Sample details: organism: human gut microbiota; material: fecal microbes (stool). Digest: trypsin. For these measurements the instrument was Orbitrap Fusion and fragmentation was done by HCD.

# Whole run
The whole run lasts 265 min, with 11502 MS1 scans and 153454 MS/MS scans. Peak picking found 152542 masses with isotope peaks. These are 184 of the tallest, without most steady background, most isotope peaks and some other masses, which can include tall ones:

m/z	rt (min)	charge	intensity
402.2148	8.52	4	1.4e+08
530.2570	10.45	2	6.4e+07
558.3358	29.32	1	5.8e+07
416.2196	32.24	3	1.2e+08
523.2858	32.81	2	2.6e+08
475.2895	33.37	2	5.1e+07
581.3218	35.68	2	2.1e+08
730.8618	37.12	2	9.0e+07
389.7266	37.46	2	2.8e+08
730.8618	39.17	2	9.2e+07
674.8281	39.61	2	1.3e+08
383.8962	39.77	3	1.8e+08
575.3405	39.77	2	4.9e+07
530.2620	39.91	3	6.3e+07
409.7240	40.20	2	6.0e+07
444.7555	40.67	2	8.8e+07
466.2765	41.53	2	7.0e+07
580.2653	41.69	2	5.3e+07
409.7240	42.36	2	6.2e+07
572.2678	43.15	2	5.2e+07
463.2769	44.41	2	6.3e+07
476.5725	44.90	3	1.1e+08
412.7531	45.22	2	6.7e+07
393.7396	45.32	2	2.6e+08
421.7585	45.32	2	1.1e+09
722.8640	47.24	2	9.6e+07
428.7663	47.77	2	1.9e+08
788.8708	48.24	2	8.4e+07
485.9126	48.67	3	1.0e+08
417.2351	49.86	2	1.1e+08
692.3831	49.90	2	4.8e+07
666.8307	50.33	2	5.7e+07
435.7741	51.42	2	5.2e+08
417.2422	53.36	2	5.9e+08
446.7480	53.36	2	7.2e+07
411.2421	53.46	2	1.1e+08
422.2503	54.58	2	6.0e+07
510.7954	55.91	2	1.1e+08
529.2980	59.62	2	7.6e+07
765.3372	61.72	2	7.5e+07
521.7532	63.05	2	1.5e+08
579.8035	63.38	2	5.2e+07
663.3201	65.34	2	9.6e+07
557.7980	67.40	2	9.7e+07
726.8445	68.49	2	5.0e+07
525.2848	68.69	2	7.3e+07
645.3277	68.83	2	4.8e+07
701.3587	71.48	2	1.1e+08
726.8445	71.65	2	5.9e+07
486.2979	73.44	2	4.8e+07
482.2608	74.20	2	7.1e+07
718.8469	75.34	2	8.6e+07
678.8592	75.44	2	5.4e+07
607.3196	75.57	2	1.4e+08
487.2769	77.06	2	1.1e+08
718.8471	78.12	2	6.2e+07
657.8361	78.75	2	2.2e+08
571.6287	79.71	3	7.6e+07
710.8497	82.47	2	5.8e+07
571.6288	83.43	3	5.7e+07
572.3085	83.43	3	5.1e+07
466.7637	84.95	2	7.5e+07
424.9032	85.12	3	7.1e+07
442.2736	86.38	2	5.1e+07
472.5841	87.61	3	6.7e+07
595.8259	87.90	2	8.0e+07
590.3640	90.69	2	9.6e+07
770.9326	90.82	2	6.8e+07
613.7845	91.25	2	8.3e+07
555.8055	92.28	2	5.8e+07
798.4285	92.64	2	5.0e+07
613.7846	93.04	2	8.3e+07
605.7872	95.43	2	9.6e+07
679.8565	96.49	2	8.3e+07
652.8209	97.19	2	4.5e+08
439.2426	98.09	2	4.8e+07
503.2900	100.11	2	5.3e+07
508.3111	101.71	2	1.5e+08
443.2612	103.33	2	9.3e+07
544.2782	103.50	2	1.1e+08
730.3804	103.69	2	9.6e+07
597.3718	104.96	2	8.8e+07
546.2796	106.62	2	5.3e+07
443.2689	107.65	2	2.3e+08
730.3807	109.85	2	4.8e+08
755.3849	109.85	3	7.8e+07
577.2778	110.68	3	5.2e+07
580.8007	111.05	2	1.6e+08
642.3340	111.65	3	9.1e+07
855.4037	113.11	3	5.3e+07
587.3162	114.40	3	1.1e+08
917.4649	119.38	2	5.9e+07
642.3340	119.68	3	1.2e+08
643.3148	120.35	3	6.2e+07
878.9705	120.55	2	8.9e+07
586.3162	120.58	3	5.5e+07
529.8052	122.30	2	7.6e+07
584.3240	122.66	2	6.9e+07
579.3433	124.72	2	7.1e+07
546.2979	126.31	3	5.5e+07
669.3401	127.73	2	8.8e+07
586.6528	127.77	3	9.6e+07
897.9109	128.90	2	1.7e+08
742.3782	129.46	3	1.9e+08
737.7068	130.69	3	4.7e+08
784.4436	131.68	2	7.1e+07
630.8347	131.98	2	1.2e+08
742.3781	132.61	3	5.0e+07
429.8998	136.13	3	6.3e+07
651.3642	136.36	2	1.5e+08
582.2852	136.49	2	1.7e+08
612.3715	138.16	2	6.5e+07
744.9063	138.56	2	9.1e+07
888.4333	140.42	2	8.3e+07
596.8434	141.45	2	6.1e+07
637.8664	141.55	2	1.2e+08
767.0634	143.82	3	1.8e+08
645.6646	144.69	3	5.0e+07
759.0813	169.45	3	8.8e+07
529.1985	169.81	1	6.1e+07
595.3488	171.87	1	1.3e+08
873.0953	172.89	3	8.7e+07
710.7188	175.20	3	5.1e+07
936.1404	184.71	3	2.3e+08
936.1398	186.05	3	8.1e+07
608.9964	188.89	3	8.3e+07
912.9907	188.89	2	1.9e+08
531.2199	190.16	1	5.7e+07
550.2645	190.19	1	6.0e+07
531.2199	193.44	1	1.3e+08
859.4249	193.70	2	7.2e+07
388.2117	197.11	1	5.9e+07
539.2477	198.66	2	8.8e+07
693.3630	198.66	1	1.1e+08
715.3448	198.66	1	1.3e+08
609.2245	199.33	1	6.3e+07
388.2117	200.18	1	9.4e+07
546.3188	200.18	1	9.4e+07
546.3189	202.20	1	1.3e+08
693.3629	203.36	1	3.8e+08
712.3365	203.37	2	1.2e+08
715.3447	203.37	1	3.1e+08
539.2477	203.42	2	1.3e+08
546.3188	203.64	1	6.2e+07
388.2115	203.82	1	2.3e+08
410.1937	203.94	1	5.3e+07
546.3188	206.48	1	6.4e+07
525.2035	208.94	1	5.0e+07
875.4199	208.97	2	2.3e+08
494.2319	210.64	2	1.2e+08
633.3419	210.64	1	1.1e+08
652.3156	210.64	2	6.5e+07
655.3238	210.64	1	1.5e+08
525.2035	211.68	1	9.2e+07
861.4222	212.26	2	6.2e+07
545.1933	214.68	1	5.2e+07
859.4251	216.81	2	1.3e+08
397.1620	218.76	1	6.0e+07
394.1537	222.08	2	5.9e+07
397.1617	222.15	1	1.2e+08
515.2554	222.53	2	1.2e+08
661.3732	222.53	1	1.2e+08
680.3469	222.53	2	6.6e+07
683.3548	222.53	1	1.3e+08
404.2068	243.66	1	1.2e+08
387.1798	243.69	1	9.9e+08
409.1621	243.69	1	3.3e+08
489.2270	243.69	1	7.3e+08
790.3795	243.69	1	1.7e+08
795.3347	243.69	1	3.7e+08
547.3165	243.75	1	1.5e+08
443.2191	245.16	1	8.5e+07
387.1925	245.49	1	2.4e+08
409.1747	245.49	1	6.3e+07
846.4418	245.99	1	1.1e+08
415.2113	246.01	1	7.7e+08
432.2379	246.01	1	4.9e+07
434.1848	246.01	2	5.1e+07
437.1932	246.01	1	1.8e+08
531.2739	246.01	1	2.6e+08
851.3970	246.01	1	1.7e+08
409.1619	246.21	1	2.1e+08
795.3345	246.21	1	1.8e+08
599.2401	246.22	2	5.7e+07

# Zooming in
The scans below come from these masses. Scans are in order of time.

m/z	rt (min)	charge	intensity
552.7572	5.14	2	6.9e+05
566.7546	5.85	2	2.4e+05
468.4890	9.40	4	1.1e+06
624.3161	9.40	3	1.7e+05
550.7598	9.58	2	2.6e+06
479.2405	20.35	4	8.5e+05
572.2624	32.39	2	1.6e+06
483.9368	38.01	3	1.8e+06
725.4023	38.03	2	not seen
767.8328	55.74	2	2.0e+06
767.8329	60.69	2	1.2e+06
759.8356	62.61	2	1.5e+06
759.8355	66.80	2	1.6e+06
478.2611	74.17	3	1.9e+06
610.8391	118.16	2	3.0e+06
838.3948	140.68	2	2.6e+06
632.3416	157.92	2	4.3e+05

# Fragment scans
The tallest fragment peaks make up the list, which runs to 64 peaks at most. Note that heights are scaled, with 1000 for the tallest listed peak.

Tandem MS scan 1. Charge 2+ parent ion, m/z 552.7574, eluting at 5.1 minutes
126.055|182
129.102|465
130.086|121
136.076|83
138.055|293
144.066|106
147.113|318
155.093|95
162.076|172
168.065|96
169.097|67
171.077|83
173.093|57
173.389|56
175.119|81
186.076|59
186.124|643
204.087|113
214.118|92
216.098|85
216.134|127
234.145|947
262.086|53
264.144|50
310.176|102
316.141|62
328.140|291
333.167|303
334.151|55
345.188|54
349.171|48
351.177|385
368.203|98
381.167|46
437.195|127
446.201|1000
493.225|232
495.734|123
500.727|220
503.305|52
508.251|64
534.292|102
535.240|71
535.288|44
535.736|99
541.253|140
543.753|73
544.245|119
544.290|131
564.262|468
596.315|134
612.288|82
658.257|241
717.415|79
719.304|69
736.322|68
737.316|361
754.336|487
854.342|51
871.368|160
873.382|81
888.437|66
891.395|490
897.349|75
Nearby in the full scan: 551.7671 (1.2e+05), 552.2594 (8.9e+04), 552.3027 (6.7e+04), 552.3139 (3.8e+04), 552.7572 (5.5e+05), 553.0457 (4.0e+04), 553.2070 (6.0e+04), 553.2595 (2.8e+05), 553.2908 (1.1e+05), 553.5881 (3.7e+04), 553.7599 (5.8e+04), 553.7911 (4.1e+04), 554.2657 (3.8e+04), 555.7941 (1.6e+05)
Interpreted peaks: y1 = 147.113, y2 = 234.145, y3 = 349.171, y5 = 493.225, y6 = 564.262, y7 = 754.336, y8 = 891.395, y8(2+) = 446.201, y9(2+) = 495.734, b2 = 214.118, b3 = 351.177, b4 = 541.253, b5 = 612.288, b8 = 871.368, y1-18 = 129.102, y1-17 = 130.086, y2-18 = 216.134, y7-18 = 736.322, y7-17 = 737.316, y8-18 = 873.382, y8-18(2+) = 437.195, b3-18 = 333.167, b3-17 = 334.151, b8-17 = 854.342, a2 = 186.124, p-18(2+) = 543.753, p-17(2+) = 544.245, internal-AGS = 216.098, internal-HW[Trp->Kynurenin] = 328.140
Sequence: NVHW[Trp->Kynurenin]AGSDSK
Estimated probability: 90%

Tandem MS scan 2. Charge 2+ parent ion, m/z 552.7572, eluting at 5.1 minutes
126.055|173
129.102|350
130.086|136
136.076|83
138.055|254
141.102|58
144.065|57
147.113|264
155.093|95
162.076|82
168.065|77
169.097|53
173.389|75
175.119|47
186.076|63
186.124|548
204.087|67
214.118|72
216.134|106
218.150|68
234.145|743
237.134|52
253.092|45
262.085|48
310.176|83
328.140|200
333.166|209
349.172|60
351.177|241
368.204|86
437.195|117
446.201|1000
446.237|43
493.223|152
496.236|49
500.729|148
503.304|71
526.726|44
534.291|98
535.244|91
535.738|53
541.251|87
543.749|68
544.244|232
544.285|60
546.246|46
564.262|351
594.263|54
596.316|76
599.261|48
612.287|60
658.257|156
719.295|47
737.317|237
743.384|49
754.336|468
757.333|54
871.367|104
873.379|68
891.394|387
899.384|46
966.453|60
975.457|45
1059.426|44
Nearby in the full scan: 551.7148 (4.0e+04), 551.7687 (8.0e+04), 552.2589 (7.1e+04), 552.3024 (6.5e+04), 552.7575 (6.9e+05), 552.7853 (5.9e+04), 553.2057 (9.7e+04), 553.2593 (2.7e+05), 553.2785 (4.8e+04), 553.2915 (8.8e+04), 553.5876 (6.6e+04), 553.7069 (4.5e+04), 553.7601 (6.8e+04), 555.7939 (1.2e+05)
The same precursor as scan 1 and at about the same time. The peaks in common include that scan's y1, y2, y3, y5, y6, y7, y8 and y8(2+).
Interpreted peaks: y1 = 147.113, y2 = 234.145, y3 = 349.172, y5 = 493.223, y6 = 564.262, y7 = 754.336, y8 = 891.394, y8(2+) = 446.201, b2 = 214.118, b3 = 351.177, b4 = 541.251, b5 = 612.287, b8 = 871.367, y1-18 = 129.102, y1-17 = 130.086, y2-18 = 216.134, y6-18 = 546.246, y8-18 = 873.379, y8-18(2+) = 437.195, b3-18 = 333.166, a2 = 186.124, p-18(2+) = 543.749, p-17(2+) = 544.244, internal-VH = 237.134, internal-HW[Trp->Kynurenin] = 328.140
Sequence: NVHW[Trp->Kynurenin]AGSDSK
Estimated probability: 90%

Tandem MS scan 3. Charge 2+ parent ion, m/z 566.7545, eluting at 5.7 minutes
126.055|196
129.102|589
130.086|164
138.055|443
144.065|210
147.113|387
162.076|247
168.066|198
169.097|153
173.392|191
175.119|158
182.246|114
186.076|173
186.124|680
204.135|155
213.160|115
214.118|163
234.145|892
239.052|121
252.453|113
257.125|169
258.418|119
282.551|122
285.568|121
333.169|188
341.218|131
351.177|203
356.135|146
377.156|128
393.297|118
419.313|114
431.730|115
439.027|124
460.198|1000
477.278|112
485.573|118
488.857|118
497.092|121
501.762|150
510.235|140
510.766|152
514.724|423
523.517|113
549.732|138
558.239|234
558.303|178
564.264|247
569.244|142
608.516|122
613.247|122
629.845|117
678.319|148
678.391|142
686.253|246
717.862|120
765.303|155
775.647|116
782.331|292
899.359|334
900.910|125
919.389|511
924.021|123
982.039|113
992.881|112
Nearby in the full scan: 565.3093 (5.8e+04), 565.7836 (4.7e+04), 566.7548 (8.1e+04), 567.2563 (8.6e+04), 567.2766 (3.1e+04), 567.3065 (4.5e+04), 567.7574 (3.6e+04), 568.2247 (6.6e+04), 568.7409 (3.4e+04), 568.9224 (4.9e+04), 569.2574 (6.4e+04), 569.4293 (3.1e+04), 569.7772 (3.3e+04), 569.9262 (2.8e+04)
Relative to scan 1, the neutral mass is about 27.99 Da heavier. Shared peaks include scan 1's b2, b3, y1, y2 and y6. Shifted by that mass, divided by the ion's charge: scan 1's b4 to 569.244, b8 to 899.359, y7 to 782.331, y8 to 919.389, y8(2+) to 460.198.
Interpreted peaks: y1 = 147.113, y2 = 234.145, y6 = 564.264, y7 = 782.331, y8 = 919.389, y8(2+) = 460.198, b2 = 214.118, b3 = 351.177, b4 = 569.244, b8 = 899.359, y1-18 = 129.102, y1-17 = 130.086, y7-17 = 765.303, b3-18 = 333.169, a2 = 186.124, p-17(2+) = 558.239, internal-HW[Dioxidation] = 356.135
Sequence: NVHW[Dioxidation]AGSDSK
Estimated probability: 90%

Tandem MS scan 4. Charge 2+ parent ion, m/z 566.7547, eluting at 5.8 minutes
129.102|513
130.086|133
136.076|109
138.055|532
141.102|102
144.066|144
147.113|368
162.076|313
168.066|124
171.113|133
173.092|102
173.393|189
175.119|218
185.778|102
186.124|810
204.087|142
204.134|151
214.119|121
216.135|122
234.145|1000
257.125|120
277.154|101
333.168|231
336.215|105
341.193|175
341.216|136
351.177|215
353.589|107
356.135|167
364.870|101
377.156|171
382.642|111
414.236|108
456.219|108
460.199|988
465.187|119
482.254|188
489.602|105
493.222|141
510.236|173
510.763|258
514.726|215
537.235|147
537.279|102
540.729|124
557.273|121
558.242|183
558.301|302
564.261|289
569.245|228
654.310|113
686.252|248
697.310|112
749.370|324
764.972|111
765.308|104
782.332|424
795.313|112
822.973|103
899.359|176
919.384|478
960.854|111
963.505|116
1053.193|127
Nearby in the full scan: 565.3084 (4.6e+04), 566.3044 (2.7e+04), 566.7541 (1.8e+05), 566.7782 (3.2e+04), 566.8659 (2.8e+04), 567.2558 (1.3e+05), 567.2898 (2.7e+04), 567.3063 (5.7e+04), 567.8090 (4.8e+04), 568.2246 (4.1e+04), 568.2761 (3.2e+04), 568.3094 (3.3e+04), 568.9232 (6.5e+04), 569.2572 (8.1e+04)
Same precursor as scan 3 and at about the same time. Shared peaks include scan 3's b4, b8, y1, y2, y6, y7, y8 and y8(2+).
Interpreted peaks: y1 = 147.113, y2 = 234.145, y5 = 493.222, y6 = 564.261, y7 = 782.332, y8 = 919.384, y8(2+) = 460.199, b2 = 214.119, b3 = 351.177, b4 = 569.245, b6 = 697.310, b8 = 899.359, y1-18 = 129.102, y1-17 = 130.086, y2-18 = 216.135, y7-17 = 765.308, b3-18 = 333.168, a2 = 186.124, p-17(2+) = 558.242, internal-HW[Dioxidation] = 356.135
Sequence: NVHW[Dioxidation]AGSDSK
Estimated probability: 90%

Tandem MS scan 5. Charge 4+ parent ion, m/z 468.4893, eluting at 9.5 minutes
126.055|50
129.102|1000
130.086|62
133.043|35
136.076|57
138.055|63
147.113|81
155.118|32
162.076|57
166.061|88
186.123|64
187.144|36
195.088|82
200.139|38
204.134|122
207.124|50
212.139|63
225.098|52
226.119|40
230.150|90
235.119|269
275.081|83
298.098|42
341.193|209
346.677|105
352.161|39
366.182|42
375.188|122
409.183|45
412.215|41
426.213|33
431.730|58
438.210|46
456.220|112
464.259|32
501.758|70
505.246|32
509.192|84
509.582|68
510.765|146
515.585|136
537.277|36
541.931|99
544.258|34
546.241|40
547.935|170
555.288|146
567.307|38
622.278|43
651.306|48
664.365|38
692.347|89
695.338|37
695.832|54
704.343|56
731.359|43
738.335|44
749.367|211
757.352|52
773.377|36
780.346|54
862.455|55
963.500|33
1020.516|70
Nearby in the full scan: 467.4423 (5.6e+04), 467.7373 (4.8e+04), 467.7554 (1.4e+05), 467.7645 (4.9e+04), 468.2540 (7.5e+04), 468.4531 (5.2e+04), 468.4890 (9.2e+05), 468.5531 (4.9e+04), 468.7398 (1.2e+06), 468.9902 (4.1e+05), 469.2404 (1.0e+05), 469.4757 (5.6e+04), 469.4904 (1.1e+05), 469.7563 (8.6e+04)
Interpreted peaks: y1 = 147.113, y2 = 204.134, y3 = 341.193, y4 = 456.220, y5 = 555.288, y6 = 692.347, y6(2+) = 346.677, y7 = 749.367, y7(2+) = 375.188, y8 = 862.455, y8(2+) = 431.730, y9 = 963.500, y10 = 1020.516, y10(2+) = 510.765, y11(2+) = 567.307, y13(2+) = 704.343, y14(3+) = 515.585, y15(3+) = 547.935, b2 = 230.150, b4 = 464.259, b6 = 738.335, b7(2+) = 426.213, b9(2+) = 505.246, y1-18 = 129.102, y1-17 = 130.086, y2-18 = 186.123, y4-18 = 438.210, y5-18 = 537.277, y7-18 = 731.359, y7-18(2+) = 366.182, y10-18(2+) = 501.758, y13-18(2+) = 695.338, y13-17(2+) = 695.832, b2-18 = 212.139, internal-GH = 195.088, internal-PH-28 = 207.124, internal-PH = 235.119, internal-C[Carbamidomethyl]N = 275.081, internal-HC[Carbamidomethyl] = 298.098, internal-HVD = 352.161, internal-GHVD = 409.183, internal-PHC[Carbamidomethyl]N = 509.192, internal-PHC[Carbamidomethyl]NI = 622.278, imm(C(cam)) = 133.043
Sequence: TKPHC[Carbamidomethyl]NIGTIGHVDHGK
Estimated probability: 99%

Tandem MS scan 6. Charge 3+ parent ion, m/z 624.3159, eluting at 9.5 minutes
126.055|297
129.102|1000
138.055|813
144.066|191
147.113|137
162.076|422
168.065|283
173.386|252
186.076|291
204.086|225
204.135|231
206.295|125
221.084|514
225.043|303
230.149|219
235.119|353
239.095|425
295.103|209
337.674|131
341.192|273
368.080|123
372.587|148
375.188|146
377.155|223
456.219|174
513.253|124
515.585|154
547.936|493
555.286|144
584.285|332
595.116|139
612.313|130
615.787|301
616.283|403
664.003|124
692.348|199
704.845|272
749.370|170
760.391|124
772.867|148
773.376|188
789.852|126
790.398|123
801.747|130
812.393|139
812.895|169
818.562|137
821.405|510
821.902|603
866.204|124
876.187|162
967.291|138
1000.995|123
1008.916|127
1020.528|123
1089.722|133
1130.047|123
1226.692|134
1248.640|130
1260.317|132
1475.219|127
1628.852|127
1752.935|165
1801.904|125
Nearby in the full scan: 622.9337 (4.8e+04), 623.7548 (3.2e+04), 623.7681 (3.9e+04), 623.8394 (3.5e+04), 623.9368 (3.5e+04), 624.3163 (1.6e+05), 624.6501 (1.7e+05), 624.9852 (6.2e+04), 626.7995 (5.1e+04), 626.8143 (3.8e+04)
The same neutral mass as scan 5, at another charge and at about the same time. Recurring here: scan 5's y4, y5, y6, y7, y7(2+), y10, y14(3+) and y15(3+).
Interpreted peaks: y1 = 147.113, y2 = 204.135, y3 = 341.192, y4 = 456.219, y5 = 555.286, y6 = 692.348, y7 = 749.370, y7(2+) = 375.188, y10 = 1020.528, y14(2+) = 772.867, y14(3+) = 515.585, y15(2+) = 821.405, y15(3+) = 547.936, b2 = 230.149, y1-18 = 129.102, y6-18(2+) = 337.674, y15-18(2+) = 812.393, y15-17(2+) = 812.895, y14(2+)+i = 773.376, y15(2+)+i = 821.902
Sequence: TKPHC[Carbamidomethyl]NIGTIGHVDHGK
Estimated probability: 99%

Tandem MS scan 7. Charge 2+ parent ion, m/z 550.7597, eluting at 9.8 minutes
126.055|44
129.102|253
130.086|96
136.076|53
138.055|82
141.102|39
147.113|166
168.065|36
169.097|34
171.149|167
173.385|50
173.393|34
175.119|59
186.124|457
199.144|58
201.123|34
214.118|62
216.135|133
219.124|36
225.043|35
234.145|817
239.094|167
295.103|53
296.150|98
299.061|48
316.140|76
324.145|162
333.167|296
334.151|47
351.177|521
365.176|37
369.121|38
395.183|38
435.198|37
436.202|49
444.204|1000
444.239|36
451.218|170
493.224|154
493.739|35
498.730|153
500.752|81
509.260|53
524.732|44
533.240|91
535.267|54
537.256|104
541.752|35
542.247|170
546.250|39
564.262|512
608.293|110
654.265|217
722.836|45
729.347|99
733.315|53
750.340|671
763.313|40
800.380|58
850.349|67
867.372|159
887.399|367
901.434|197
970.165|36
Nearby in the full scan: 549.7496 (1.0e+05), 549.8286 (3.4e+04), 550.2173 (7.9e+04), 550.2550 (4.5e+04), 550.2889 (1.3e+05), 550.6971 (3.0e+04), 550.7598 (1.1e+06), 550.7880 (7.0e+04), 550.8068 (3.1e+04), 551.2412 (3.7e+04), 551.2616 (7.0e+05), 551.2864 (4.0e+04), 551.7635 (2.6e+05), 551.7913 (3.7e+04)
Relative to scan 2, this peptide measures about 4.00 Da lighter. The peaks in common include that scan's b2, b3, y1, y2, y5 and y6. Moved by the same mass: that scan's b4 to 537.256, b5 to 608.293, b8 to 867.372, y7 to 750.340, y8 to 887.399.
Interpreted peaks: y1 = 147.113, y2 = 234.145, y4 = 436.202, y5 = 493.224, y6 = 564.262, y7 = 750.340, y8 = 887.399, y8(2+) = 444.204, y9(2+) = 493.739, b2 = 214.118, b3 = 351.177, b4 = 537.256, b5 = 608.293, b8 = 867.372, y1-18 = 129.102, y1-17 = 130.086, y2-18 = 216.135, y6-18 = 546.250, y7-17 = 733.315, y8-18(2+) = 435.198, b3-17 = 334.151, b8-17 = 850.349, a2 = 186.124, a4 = 509.260, p-18(2+) = 541.752, p-17(2+) = 542.247, internal-HW-28 = 296.150, internal-HW = 324.145, internal-HWA = 395.183
Sequence: NVHWAGSDSK
Estimated probability: 99%

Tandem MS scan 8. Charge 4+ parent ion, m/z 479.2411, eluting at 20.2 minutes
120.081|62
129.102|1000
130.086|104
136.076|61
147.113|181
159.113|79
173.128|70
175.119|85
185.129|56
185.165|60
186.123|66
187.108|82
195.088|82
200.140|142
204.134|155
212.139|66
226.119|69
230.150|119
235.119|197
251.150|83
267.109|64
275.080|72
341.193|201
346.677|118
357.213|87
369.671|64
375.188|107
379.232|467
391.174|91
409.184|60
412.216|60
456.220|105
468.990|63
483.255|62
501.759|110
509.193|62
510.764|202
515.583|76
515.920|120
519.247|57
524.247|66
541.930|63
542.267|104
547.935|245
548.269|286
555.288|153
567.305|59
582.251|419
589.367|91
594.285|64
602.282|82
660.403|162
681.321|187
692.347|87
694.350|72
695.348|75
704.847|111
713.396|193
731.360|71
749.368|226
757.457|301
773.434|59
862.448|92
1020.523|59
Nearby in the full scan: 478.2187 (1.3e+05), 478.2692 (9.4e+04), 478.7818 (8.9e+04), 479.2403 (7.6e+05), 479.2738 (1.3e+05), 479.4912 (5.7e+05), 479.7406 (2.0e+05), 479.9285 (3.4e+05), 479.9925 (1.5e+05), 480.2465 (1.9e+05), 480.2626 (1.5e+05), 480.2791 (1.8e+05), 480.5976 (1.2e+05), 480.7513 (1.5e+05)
Interpreted peaks: y1 = 147.113, y2 = 204.134, y3 = 341.193, y4 = 456.220, y5 = 555.288, y6 = 692.347, y6(2+) = 346.677, y7 = 749.368, y7(2+) = 375.188, y8 = 862.448, y10 = 1020.523, y10(2+) = 510.764, y11(2+) = 567.305, y14(3+) = 515.583, y15(3+) = 547.935, b6(2+) = 391.174, y1-18 = 129.102, y1-17 = 130.086, y2-18 = 186.123, y2-17 = 187.108, y7-18 = 731.360, y10-18(2+) = 501.759, internal-GHVD = 409.184, internal-PHC[Carbamidomethyl]N = 509.193, y14(3+)+i = 515.920, y15(3+)+i = 548.269
Sequence: [Carbamyl]-TKPHC[Carbamidomethyl]NIGTIGHVDHGK
Estimated probability: 50%

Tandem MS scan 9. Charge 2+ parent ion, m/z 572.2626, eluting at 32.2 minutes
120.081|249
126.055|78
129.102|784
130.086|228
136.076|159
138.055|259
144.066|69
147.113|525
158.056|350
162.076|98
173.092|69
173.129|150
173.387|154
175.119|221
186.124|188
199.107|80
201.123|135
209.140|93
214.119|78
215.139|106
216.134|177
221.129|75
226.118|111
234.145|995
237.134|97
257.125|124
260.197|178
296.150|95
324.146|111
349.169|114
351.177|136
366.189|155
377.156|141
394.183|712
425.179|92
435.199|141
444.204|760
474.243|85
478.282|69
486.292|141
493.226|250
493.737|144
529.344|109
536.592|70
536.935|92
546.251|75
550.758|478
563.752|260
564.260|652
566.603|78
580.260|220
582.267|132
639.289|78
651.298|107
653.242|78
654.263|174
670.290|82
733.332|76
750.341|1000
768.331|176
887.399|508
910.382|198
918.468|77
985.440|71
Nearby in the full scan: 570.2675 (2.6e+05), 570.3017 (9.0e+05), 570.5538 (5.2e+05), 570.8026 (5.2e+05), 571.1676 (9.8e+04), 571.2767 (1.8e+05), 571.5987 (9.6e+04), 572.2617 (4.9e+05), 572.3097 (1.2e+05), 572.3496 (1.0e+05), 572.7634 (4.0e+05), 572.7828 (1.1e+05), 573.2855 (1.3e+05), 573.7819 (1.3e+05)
Compared with scan 7, the neutral mass is about 43.01 Da heavier. Shared peaks include scan 7's y1, y2, y5, y6, y7, y8, y8(2+) and y9(2+). Shifted by that mass: scan 7's b2 to 257.125, b3 to 394.183, b4 to 580.260, b5 to 651.298, b8 to 910.382.
Interpreted peaks: y1 = 147.113, y2 = 234.145, y3 = 349.169, y5 = 493.226, y6 = 564.260, y7 = 750.341, y8 = 887.399, y8(2+) = 444.204, y9(2+) = 493.737, b1 = 158.056, b2 = 257.125, b3 = 394.183, b4 = 580.260, b5 = 651.298, b8 = 910.382, y1-18 = 129.102, y1-17 = 130.086, y2-18 = 216.134, y6-18 = 546.251, y8-18(2+) = 435.199, b3-17 = 377.156, a3 = 366.189, p-17(2+) = 563.752, internal-VH-28 = 209.140, internal-VH = 237.134, internal-HW-28 = 296.150, internal-HW = 324.146
Sequence: [Carbamyl]-NVHWAGSDSK
Estimated probability: 90%

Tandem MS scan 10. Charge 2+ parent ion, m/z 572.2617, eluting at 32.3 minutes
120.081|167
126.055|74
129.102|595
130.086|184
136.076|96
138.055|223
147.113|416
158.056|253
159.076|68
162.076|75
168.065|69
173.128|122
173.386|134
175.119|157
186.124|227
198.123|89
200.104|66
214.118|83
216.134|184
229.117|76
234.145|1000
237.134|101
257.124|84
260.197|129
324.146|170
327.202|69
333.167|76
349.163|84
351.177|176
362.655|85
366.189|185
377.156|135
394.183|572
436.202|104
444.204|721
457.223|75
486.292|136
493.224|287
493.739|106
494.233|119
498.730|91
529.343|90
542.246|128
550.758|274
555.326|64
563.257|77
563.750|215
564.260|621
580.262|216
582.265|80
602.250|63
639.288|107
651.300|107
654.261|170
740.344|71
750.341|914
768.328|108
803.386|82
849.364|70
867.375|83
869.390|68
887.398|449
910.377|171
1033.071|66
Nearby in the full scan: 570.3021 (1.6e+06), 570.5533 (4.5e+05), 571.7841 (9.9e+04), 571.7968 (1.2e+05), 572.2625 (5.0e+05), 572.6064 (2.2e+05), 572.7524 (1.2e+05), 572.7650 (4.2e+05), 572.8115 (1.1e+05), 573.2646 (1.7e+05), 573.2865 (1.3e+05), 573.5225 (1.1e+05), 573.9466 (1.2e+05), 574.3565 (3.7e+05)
The same precursor as scan 9 and at about the same time. Recurring here: that scan's y1, y2, y5, y6, y7, y8, y8(2+) and y9(2+).
Interpreted peaks: y1 = 147.113, y2 = 234.145, y4 = 436.202, y5 = 493.224, y6 = 564.260, y7 = 750.341, y8 = 887.398, y8(2+) = 444.204, y9(2+) = 493.739, b1 = 158.056, b2 = 257.124, b3 = 394.183, b4 = 580.262, b5 = 651.300, b8 = 910.377, y1-18 = 129.102, y1-17 = 130.086, y2-18 = 216.134, y8-18 = 869.390, b3-17 = 377.156, a3 = 366.189, p-18(2+) = 563.257, p-17(2+) = 563.750, internal-VH = 237.134, internal-HW = 324.146
Sequence: [Carbamyl]-NVHWAGSDSK
Estimated probability: 90%

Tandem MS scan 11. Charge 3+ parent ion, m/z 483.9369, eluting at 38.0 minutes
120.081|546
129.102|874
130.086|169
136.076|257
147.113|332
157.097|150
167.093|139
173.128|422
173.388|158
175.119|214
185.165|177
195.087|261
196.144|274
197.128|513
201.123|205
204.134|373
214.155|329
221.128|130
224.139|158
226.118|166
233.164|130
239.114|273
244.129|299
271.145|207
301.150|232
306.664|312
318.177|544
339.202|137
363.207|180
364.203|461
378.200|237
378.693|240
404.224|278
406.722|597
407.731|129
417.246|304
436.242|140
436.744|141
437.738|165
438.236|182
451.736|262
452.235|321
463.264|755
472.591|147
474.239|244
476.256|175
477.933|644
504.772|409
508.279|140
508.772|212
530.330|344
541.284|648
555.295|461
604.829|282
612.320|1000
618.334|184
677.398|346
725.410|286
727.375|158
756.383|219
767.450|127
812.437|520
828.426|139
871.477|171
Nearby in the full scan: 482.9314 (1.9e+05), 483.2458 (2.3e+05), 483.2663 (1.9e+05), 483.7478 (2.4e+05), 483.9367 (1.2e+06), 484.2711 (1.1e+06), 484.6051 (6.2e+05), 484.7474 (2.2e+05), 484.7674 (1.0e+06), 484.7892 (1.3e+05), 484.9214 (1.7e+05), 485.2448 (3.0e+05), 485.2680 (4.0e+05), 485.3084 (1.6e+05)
Interpreted peaks: y1 = 147.113, y2 = 204.134, y3 = 318.177, y4 = 417.246, y5 = 530.330, y6 = 677.398, y6(2+) = 339.202, y7(2+) = 407.731, y8 = 871.477, y8(2+) = 436.242, y9(2+) = 504.772, y10(2+) = 555.295, y11(2+) = 604.829, y1-18 = 129.102, y1-17 = 130.086, y3-17 = 301.150, b2-18 = 224.139, b6-18 = 618.334, b7-17 = 756.383, b7-18(2+) = 378.200, b7-17(2+) = 378.693, b8-18(2+) = 451.736, b9-18(2+) = 508.279, b9-17(2+) = 508.772, a2 = 214.155, p-18(3+) = 477.933, internal-HG-28 = 167.093, internal-VT-28 = 173.128, internal-HG = 195.087, internal-VT = 201.123, internal-TH = 239.114, imm(F) = 120.081, y8(2+)+i = 436.744
Sequence: QLVTHGHFLVNGK
Estimated probability: 99%

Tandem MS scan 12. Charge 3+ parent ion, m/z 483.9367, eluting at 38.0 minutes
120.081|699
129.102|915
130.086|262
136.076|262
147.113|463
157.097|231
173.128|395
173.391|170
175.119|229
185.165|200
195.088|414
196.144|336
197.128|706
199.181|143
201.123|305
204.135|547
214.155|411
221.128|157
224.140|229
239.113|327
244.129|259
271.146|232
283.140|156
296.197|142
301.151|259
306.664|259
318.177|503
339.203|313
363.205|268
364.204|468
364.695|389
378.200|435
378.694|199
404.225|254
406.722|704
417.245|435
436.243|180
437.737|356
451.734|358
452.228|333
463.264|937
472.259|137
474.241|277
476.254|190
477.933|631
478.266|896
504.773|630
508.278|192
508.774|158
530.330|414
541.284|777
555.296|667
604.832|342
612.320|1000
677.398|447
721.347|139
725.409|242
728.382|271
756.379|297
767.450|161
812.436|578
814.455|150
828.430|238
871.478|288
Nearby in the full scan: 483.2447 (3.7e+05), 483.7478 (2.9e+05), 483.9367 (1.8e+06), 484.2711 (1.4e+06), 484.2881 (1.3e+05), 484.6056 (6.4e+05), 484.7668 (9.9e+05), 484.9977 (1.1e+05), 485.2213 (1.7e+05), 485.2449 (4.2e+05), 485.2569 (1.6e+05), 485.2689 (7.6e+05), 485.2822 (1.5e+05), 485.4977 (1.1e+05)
The same precursor as scan 11 and at about the same time. Recurring here: scan 11's y5, y6, y6(2+), y8, y8(2+), y9(2+), y10(2+) and y11(2+).
Interpreted peaks: y1 = 147.113, y2 = 204.135, y3 = 318.177, y4 = 417.245, y5 = 530.330, y6 = 677.398, y6(2+) = 339.203, y7 = 814.455, y8 = 871.478, y8(2+) = 436.243, y9(2+) = 504.773, y10(2+) = 555.296, y11(2+) = 604.832, y1-18 = 129.102, y1-17 = 130.086, y3-17 = 301.151, b2-18 = 224.140, b7-17 = 756.379, b7-18(2+) = 378.200, b7-17(2+) = 378.694, b8-18(2+) = 451.734, b8-17(2+) = 452.228, b9-18(2+) = 508.278, b9-17(2+) = 508.774, a2 = 214.155, p-18(3+) = 477.933, p-17(3+) = 478.266, internal-VT-28 = 173.128, internal-HG = 195.088, internal-VT = 201.123, internal-TH = 239.113, imm(F) = 120.081
Sequence: QLVTHGHFLVNGK
Estimated probability: 99%

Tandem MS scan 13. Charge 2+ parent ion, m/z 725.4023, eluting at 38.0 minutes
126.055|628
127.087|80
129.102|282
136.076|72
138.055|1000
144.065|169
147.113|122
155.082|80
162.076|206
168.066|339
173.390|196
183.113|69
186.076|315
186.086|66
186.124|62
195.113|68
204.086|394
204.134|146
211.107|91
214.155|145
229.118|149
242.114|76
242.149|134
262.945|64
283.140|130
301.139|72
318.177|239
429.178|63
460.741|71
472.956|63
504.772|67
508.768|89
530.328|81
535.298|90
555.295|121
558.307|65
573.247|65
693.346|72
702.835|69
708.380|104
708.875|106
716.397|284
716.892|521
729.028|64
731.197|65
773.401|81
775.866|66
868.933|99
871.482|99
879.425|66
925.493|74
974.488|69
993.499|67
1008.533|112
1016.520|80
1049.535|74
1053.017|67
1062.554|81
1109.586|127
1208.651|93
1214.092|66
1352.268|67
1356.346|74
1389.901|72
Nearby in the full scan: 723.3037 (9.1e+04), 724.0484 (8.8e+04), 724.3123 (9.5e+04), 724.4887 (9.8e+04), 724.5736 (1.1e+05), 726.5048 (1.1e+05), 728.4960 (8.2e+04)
Same neutral mass as scan 11, at another charge and at about the same time. Recurring here: scan 11's y1, y2, y3, y5, y8, y9(2+) and y10(2+).
Interpreted peaks: y1 = 147.113, y2 = 204.134, y3 = 318.177, y5 = 530.328, y8 = 871.482, y9 = 1008.533, y9(2+) = 504.772, y10 = 1109.586, y10(2+) = 555.295, y11 = 1208.651, b2 = 242.149, b7 = 773.401, b8(2+) = 460.741, y1-18 = 129.102, y2-18 = 186.124, b9-17 = 1016.520, b9-17(2+) = 508.768, b10-17(2+) = 558.307, a2 = 214.155, p-18(2+) = 716.397, p-17(2+) = 716.892
Sequence: QLVTHGHFLVNGK
Estimated probability: 99%

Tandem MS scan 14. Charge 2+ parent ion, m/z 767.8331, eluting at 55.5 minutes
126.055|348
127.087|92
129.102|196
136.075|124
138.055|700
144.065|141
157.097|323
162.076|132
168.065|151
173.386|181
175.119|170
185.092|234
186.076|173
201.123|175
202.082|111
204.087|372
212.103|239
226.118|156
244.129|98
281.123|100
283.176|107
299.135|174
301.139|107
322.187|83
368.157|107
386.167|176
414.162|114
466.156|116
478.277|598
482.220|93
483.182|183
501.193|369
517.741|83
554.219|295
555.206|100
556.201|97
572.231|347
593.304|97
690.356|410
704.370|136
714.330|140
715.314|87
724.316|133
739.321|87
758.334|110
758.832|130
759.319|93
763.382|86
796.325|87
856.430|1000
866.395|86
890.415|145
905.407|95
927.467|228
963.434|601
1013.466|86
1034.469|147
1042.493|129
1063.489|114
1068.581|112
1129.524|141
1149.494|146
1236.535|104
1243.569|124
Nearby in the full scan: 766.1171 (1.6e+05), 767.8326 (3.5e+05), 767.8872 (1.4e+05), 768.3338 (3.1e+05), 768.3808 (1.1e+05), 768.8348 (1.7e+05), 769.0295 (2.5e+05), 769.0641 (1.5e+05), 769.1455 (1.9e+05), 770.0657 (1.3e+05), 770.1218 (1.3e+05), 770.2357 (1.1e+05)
Interpreted peaks: y1 = 175.119, y2 = 322.187, y4 = 478.277, y5 = 593.304, y6 = 690.356, y8 = 963.434, y8(2+) = 482.220, y9 = 1034.469, y9(2+) = 517.741, y10 = 1149.494, y11 = 1236.535, y13(2+) = 724.316, b2 = 185.092, b3 = 299.135, b4 = 386.167, b5 = 501.193, b6 = 572.231, y13-18(2+) = 715.314, b3-18 = 281.123, b4-18 = 368.157, b5-18 = 483.182, b6-18 = 554.219, b6-17 = 555.206, a2 = 157.097, p-18(2+) = 758.832, p-17(2+) = 759.319, internal-NS = 202.082, internal-PN = 212.103, internal-PNSD = 414.162
Sequence: SPNSDAP[Oxidation]C[Carbamidomethyl]PDGVFR
Estimated probability: 75%

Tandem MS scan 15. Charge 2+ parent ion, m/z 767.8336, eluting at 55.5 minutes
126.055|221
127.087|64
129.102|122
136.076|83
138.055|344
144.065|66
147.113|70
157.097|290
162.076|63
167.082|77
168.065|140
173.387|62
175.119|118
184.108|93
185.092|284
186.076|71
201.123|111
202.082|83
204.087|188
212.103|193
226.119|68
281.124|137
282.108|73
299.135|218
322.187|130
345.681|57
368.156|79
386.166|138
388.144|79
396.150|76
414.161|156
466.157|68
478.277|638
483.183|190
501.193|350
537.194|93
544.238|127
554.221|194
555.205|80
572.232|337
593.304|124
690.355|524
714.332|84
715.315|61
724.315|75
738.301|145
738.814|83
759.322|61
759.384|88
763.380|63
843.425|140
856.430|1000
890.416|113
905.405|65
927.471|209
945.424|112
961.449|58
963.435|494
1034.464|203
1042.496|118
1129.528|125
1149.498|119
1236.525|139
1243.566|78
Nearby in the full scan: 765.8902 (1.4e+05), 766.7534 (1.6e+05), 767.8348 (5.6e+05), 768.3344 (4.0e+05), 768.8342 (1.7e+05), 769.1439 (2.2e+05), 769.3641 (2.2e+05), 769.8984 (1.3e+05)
Interpreted peaks: y1 = 175.119, y2 = 322.187, y4 = 478.277, y5 = 593.304, y6 = 690.355, y8 = 963.435, y9 = 1034.464, y10 = 1149.498, y11 = 1236.525, y13(2+) = 724.315, b2 = 185.092, b3 = 299.135, b4 = 386.166, b5 = 501.193, b6 = 572.232, y8-18 = 945.424, y13-18(2+) = 715.315, b2-18 = 167.082, b3-18 = 281.124, b3-17 = 282.108, b4-18 = 368.156, b5-18 = 483.183, b6-18 = 554.221, b6-17 = 555.205, a2 = 157.097, a6 = 544.238, p-17(2+) = 759.322, internal-PN-28 = 184.108, internal-NS = 202.082, internal-PN = 212.103, internal-NSDA = 388.144, internal-PNSD = 414.161
Sequence: SPNSDAP[Oxidation]C[Carbamidomethyl]PDGVFR
Estimated probability: 75%

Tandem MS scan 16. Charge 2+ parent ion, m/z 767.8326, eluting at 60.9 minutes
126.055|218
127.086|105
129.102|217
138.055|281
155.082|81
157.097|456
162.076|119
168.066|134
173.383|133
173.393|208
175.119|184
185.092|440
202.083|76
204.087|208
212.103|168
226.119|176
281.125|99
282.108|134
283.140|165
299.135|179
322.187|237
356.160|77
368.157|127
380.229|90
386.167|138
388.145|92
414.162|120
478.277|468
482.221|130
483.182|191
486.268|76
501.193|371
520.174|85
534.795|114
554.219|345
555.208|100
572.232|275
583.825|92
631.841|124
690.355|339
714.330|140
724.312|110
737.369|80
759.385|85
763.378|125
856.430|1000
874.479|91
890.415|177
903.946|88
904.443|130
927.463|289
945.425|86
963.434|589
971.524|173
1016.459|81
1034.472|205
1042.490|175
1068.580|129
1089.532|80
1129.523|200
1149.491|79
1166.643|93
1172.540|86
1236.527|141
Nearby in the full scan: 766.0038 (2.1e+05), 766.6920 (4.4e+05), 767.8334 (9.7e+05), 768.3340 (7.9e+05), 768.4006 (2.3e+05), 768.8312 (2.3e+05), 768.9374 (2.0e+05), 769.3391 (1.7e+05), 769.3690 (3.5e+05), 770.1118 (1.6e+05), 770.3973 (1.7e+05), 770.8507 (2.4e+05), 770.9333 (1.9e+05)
Interpreted peaks: y1 = 175.119, y2 = 322.187, y4 = 478.277, y6 = 690.355, y8 = 963.434, y8(2+) = 482.221, y9 = 1034.472, y10 = 1149.491, y11 = 1236.527, y13(2+) = 724.312, b2 = 185.092, b3 = 299.135, b4 = 386.167, b5 = 501.193, b6 = 572.232, y8-18 = 945.425, y9-18 = 1016.459, b3-18 = 281.125, b3-17 = 282.108, b4-18 = 368.157, b5-18 = 483.182, b6-18 = 554.219, b6-17 = 555.208, a2 = 157.097, internal-NS = 202.083, internal-PN = 212.103, internal-NSDA = 388.145, internal-PNSD = 414.162
Sequence: SPNSDAP[Oxidation]C[Carbamidomethyl]PDGVFR
Estimated probability: 75%

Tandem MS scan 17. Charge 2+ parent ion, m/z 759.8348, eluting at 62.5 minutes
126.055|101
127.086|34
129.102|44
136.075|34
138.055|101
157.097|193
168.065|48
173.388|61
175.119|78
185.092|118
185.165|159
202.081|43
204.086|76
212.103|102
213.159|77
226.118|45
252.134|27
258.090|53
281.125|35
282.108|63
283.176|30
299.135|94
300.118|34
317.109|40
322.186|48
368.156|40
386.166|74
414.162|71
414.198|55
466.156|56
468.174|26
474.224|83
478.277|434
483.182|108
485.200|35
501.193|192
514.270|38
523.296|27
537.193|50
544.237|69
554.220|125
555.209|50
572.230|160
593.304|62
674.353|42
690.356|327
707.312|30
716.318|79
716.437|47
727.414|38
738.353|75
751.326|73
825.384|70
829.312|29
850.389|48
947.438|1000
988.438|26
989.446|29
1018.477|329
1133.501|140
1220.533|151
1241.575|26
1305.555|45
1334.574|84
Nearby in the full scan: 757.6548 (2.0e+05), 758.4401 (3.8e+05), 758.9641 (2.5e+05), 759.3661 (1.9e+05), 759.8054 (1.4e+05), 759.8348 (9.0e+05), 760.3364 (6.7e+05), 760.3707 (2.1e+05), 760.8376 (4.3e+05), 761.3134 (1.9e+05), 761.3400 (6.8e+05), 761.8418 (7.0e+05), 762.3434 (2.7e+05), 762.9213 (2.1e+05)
Interpreted peaks: y1 = 175.119, y2 = 322.186, y4 = 478.277, y5 = 593.304, y6 = 690.356, y7 = 850.389, y8 = 947.438, y8(2+) = 474.224, y9 = 1018.477, y10 = 1133.501, y11 = 1220.533, y12 = 1334.574, y13(2+) = 716.318, b2 = 185.092, b3 = 299.135, b4 = 386.166, b5 = 501.193, b6 = 572.230, b8 = 829.312, y13-18(2+) = 707.312, b3-18 = 281.125, b3-17 = 282.108, b4-18 = 368.156, b5-18 = 483.182, b6-18 = 554.220, b6-17 = 555.209, a2 = 157.097, a6 = 544.237, p-17(2+) = 751.326, internal-NS = 202.081, internal-PN = 212.103, internal-PC[Carbamidomethyl] = 258.090, internal-NSD = 317.109, internal-PNSD = 414.162, internal-PNSDA = 485.200
Sequence: SPNSDAPC[Carbamidomethyl]PDGVFR
Estimated probability: 99%

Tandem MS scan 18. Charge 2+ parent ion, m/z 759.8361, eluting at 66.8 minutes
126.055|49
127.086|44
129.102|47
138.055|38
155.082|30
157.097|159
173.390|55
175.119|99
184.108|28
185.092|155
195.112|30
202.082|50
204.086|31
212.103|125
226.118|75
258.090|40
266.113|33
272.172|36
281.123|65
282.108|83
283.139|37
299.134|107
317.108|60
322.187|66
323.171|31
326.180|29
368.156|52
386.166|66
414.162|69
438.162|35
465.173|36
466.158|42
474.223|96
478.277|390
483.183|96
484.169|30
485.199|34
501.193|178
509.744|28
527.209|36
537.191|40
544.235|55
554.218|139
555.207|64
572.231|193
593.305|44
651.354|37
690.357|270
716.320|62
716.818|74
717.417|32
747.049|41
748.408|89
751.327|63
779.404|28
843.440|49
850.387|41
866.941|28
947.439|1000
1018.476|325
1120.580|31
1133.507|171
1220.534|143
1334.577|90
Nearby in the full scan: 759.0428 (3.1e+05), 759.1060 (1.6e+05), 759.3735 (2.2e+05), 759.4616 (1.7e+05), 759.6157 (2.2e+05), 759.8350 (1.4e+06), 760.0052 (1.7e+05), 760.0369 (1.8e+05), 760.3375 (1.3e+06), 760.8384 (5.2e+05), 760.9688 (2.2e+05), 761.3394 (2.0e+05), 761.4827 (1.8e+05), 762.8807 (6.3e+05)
Same precursor as scan 17, but 4 min later. Shared peaks include that scan's y7, y8, y8(2+), y9, y10, y11, y12 and y13(2+).
Interpreted peaks: y1 = 175.119, y2 = 322.187, y4 = 478.277, y5 = 593.305, y6 = 690.357, y7 = 850.387, y8 = 947.439, y8(2+) = 474.223, y9 = 1018.476, y9(2+) = 509.744, y10 = 1133.507, y11 = 1220.534, y12 = 1334.577, y13(2+) = 716.320, b2 = 185.092, b3 = 299.134, b4 = 386.166, b5 = 501.193, b6 = 572.231, b3-18 = 281.123, b3-17 = 282.108, b4-18 = 368.156, b5-18 = 483.183, b5-17 = 484.169, b6-18 = 554.218, b6-17 = 555.207, a2 = 157.097, a6 = 544.235, p-17(2+) = 751.327, internal-PN-28 = 184.108, internal-NS = 202.082, internal-PN = 212.103, internal-PC[Carbamidomethyl] = 258.090, internal-NSD = 317.108, internal-PNSD = 414.162, internal-PNSDA = 485.199, y13(2+)+i = 716.818
Sequence: SPNSDAPC[Carbamidomethyl]PDGVFR
Estimated probability: 99%

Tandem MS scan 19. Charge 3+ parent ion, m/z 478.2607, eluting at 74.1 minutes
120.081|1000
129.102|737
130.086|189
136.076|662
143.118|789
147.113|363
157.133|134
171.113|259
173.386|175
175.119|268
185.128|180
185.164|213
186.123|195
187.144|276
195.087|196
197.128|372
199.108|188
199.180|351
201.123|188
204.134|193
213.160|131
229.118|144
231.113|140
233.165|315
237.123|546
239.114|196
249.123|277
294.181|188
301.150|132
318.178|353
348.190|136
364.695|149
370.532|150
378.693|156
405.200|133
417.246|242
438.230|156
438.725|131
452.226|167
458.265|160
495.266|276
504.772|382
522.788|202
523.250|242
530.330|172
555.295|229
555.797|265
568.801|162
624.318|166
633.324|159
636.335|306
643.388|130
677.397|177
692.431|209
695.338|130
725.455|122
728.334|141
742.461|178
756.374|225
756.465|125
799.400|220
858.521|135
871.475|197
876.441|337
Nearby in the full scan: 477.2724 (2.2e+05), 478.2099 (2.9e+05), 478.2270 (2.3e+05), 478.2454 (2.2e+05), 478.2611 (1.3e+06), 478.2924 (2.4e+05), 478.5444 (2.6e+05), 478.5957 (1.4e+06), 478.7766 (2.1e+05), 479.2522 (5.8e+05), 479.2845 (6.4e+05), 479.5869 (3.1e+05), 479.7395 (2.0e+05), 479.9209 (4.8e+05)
Relative to scan 12, this peptide measures about 17.03 Da lighter. Recurring here: scan 12's y2, y3, y4, y5, y6, y8, y9(2+) and y10(2+).
Interpreted peaks: y1 = 147.113, y2 = 204.134, y3 = 318.178, y4 = 417.246, y5 = 530.330, y6 = 677.397, y8 = 871.475, y9(2+) = 504.772, y10(2+) = 555.295, y10(3+) = 370.532, b7 = 756.374, b7(2+) = 378.693, b8(2+) = 452.226, y1-18 = 129.102, y1-17 = 130.086, y2-18 = 186.123, y3-17 = 301.150, a2 = 197.128, imm(F) = 120.081, y10(2+)+i = 555.797
Sequence: [Gln->pyro-Glu]-QLVTHGHFLVNGK
Estimated probability: 99%

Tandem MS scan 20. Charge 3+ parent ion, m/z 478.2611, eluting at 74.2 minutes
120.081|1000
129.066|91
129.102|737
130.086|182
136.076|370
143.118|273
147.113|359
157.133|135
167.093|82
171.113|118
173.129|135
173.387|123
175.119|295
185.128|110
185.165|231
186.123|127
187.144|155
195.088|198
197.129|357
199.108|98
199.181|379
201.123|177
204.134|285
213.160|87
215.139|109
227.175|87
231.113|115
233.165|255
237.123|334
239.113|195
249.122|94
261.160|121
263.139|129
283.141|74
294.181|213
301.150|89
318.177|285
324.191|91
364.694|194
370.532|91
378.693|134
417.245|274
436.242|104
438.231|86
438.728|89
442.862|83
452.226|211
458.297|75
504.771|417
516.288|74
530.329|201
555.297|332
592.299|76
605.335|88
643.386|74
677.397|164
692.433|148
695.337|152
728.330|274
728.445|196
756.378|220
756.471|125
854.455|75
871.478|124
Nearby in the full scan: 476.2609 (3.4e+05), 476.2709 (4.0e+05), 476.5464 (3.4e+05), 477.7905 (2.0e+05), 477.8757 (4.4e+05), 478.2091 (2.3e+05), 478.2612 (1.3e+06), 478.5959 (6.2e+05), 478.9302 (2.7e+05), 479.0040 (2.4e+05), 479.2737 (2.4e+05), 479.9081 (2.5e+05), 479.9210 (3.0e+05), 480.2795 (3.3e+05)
The same precursor as scan 19 and at about the same time. Shared peaks include that scan's y3, y4, y5, y6, y8, y9(2+), y10(2+) and y10(3+).
Interpreted peaks: y1 = 147.113, y2 = 204.134, y3 = 318.177, y4 = 417.245, y5 = 530.329, y6 = 677.397, y8 = 871.478, y8(2+) = 436.242, y9(2+) = 504.771, y10(2+) = 555.297, y10(3+) = 370.532, b3 = 324.191, b7 = 756.378, b7(2+) = 378.693, b8(2+) = 452.226, y1-18 = 129.102, y1-17 = 130.086, y2-18 = 186.123, y3-17 = 301.150, y8-17 = 854.455, a2 = 197.129, imm(F) = 120.081
Sequence: [Gln->pyro-Glu]-QLVTHGHFLVNGK
Estimated probability: 99%

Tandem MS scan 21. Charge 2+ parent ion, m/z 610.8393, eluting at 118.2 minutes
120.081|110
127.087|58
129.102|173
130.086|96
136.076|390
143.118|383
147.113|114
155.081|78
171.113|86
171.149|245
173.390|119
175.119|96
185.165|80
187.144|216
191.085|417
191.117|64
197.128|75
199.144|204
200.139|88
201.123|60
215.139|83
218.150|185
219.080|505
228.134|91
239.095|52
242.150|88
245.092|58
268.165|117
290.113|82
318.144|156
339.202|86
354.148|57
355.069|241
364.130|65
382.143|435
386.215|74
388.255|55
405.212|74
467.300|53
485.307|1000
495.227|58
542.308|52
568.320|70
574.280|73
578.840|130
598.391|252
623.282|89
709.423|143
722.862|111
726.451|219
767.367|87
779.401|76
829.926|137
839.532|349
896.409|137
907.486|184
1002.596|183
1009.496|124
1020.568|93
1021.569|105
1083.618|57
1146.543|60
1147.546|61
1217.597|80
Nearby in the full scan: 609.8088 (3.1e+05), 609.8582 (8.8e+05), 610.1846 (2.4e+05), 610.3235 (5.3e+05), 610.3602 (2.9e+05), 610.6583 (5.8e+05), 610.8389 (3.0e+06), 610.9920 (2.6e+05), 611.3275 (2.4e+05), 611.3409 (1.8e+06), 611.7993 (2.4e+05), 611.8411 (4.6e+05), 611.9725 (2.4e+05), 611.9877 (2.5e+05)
Interpreted peaks: y1 = 147.113, y2 = 218.150, y4 = 388.255, y5 = 485.307, y6 = 598.391, y7 = 726.451, y8 = 839.532, y9 = 1002.596, b2 = 219.080, b3 = 382.143, b4 = 495.227, b5 = 623.282, y1-18 = 129.102, y1-17 = 130.086, y2-18 = 200.139, y2-17 = 201.123, y7-17 = 709.423, b2-64 = 155.081, b3-64 = 318.144, b3-18 = 364.130, a2 = 191.085, a3 = 354.148, p-64(2+) = 578.840, internal-LQ = 242.150, internal-IPG = 268.165, internal-QIP = 339.202, internal-YLQ = 405.212, imm(Y) = 136.076
Sequence: M[Oxidation]AYLQIPGIAK
Estimated probability: 99%
Probable second peptide in the scan: GITINIAHIEYQTAER, 3+, precursor 610.32. Ions: b2 = 171.113, y1 = 175.119, y6 = 767.367, y7 = 896.409, y8 = 1009.496, y10 = 1217.597

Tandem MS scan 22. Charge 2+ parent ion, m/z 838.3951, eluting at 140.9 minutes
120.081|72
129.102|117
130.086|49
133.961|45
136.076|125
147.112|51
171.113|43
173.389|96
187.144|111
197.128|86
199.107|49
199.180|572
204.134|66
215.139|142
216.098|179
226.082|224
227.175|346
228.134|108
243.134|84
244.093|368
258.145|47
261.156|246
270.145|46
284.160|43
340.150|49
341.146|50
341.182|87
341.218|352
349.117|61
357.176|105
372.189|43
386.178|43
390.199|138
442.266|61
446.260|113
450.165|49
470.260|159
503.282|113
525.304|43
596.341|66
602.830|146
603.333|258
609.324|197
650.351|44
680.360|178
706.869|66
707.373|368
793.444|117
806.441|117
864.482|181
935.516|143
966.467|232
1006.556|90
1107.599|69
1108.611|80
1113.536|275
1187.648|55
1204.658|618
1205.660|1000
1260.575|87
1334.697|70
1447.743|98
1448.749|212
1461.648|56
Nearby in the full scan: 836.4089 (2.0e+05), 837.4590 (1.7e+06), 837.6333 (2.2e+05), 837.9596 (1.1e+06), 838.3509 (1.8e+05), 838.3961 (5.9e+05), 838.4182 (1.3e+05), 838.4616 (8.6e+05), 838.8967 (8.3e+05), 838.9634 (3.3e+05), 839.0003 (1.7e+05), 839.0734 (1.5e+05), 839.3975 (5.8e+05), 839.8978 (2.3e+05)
Interpreted peaks: y1 = 147.112, y2 = 204.134, y3 = 261.156, y4 = 390.199, y5 = 503.282, y6 = 650.351, y7 = 707.373, y8 = 806.441, y9 = 966.467, y10 = 1113.536, y11 = 1260.575, y13 = 1461.648, b2 = 215.139, y1-18 = 129.102, y1-17 = 130.086, y4-18 = 372.189, b2-18 = 197.128, b3-18 = 284.160, a2 = 187.144, internal-EGG-18 = 226.082, internal-EGG = 244.093, internal-SNM[Oxidation] = 349.117, internal-LEGG = 357.176, internal-TSNM[Oxidation] = 450.165, imm(F) = 120.081
Sequence: ITSNM[Oxidation]FC[Carbamidomethyl]VGFLEGGK
Estimated probability: 90%
Could also be: ITNSM[Oxidation]FC[Carbamidomethyl]VGFLEGGK (10%)

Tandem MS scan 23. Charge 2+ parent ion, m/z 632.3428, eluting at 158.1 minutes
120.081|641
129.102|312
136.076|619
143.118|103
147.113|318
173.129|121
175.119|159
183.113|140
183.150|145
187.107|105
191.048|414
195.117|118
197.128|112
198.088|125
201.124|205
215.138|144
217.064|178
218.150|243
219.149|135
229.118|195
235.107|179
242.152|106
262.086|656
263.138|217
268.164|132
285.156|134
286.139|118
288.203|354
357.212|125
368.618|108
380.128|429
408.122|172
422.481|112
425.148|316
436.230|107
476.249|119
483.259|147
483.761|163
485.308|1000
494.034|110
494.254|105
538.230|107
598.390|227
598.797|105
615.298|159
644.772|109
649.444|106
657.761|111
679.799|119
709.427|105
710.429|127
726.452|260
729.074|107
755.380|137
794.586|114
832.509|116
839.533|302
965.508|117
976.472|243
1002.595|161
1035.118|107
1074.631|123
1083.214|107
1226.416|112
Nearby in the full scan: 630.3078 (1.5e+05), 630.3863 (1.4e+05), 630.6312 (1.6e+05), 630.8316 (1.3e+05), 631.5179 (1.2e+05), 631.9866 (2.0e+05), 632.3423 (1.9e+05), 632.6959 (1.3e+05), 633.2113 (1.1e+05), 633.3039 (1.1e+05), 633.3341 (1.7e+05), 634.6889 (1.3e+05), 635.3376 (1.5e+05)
Compared with scan 21, this peptide measures about 43.01 Da heavier. Recurring here: scan 21's y1, y2, y5, y6, y7, y8 and y9. Shifted by that mass: scan 21's b2 to 262.086, b3 to 425.148, b4 to 538.230.
Interpreted peaks: y1 = 147.113, y2 = 218.150, y5 = 485.308, y6 = 598.390, y7 = 726.452, y8 = 839.533, y9 = 1002.595, b1 = 191.048, b2 = 262.086, b3 = 425.148, b4 = 538.230, y1-18 = 129.102, y2-17 = 201.124, y7-17 = 709.427, b2-64 = 198.088, internal-GIA = 242.152, internal-IPG = 268.164, internal-AYLQ = 476.249, imm(Y) = 136.076
Sequence: [Carbamyl]-M[Oxidation]AYLQIPGIAK
Estimated probability: 90%

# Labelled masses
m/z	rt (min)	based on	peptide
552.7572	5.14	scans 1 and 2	NVHW[Trp->Kynurenin]AGSDSK
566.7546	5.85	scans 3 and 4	NVHW[Dioxidation]AGSDSK
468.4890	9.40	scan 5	TKPHC[Carbamidomethyl]NIGTIGHVDHGK
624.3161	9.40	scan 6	TKPHC[Carbamidomethyl]NIGTIGHVDHGK
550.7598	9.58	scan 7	NVHWAGSDSK
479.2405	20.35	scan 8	[Carbamyl]-TKPHC[Carbamidomethyl]NIGTIGHVDHGK (only a guess)
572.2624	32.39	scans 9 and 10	[Carbamyl]-NVHWAGSDSK
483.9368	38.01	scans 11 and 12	QLVTHGHFLVNGK
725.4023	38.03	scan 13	QLVTHGHFLVNGK
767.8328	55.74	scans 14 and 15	SPNSDAP[Oxidation]C[Carbamidomethyl]PDGVFR (uncertain)
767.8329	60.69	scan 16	SPNSDAP[Oxidation]C[Carbamidomethyl]PDGVFR (uncertain)
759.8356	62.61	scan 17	SPNSDAPC[Carbamidomethyl]PDGVFR
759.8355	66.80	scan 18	SPNSDAPC[Carbamidomethyl]PDGVFR
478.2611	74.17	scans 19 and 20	[Gln->pyro-Glu]-QLVTHGHFLVNGK
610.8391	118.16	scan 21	M[Oxidation]AYLQIPGIAK
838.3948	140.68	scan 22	ITSNM[Oxidation]FC[Carbamidomethyl]VGFLEGGK
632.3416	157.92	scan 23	[Carbamyl]-M[Oxidation]AYLQIPGIAK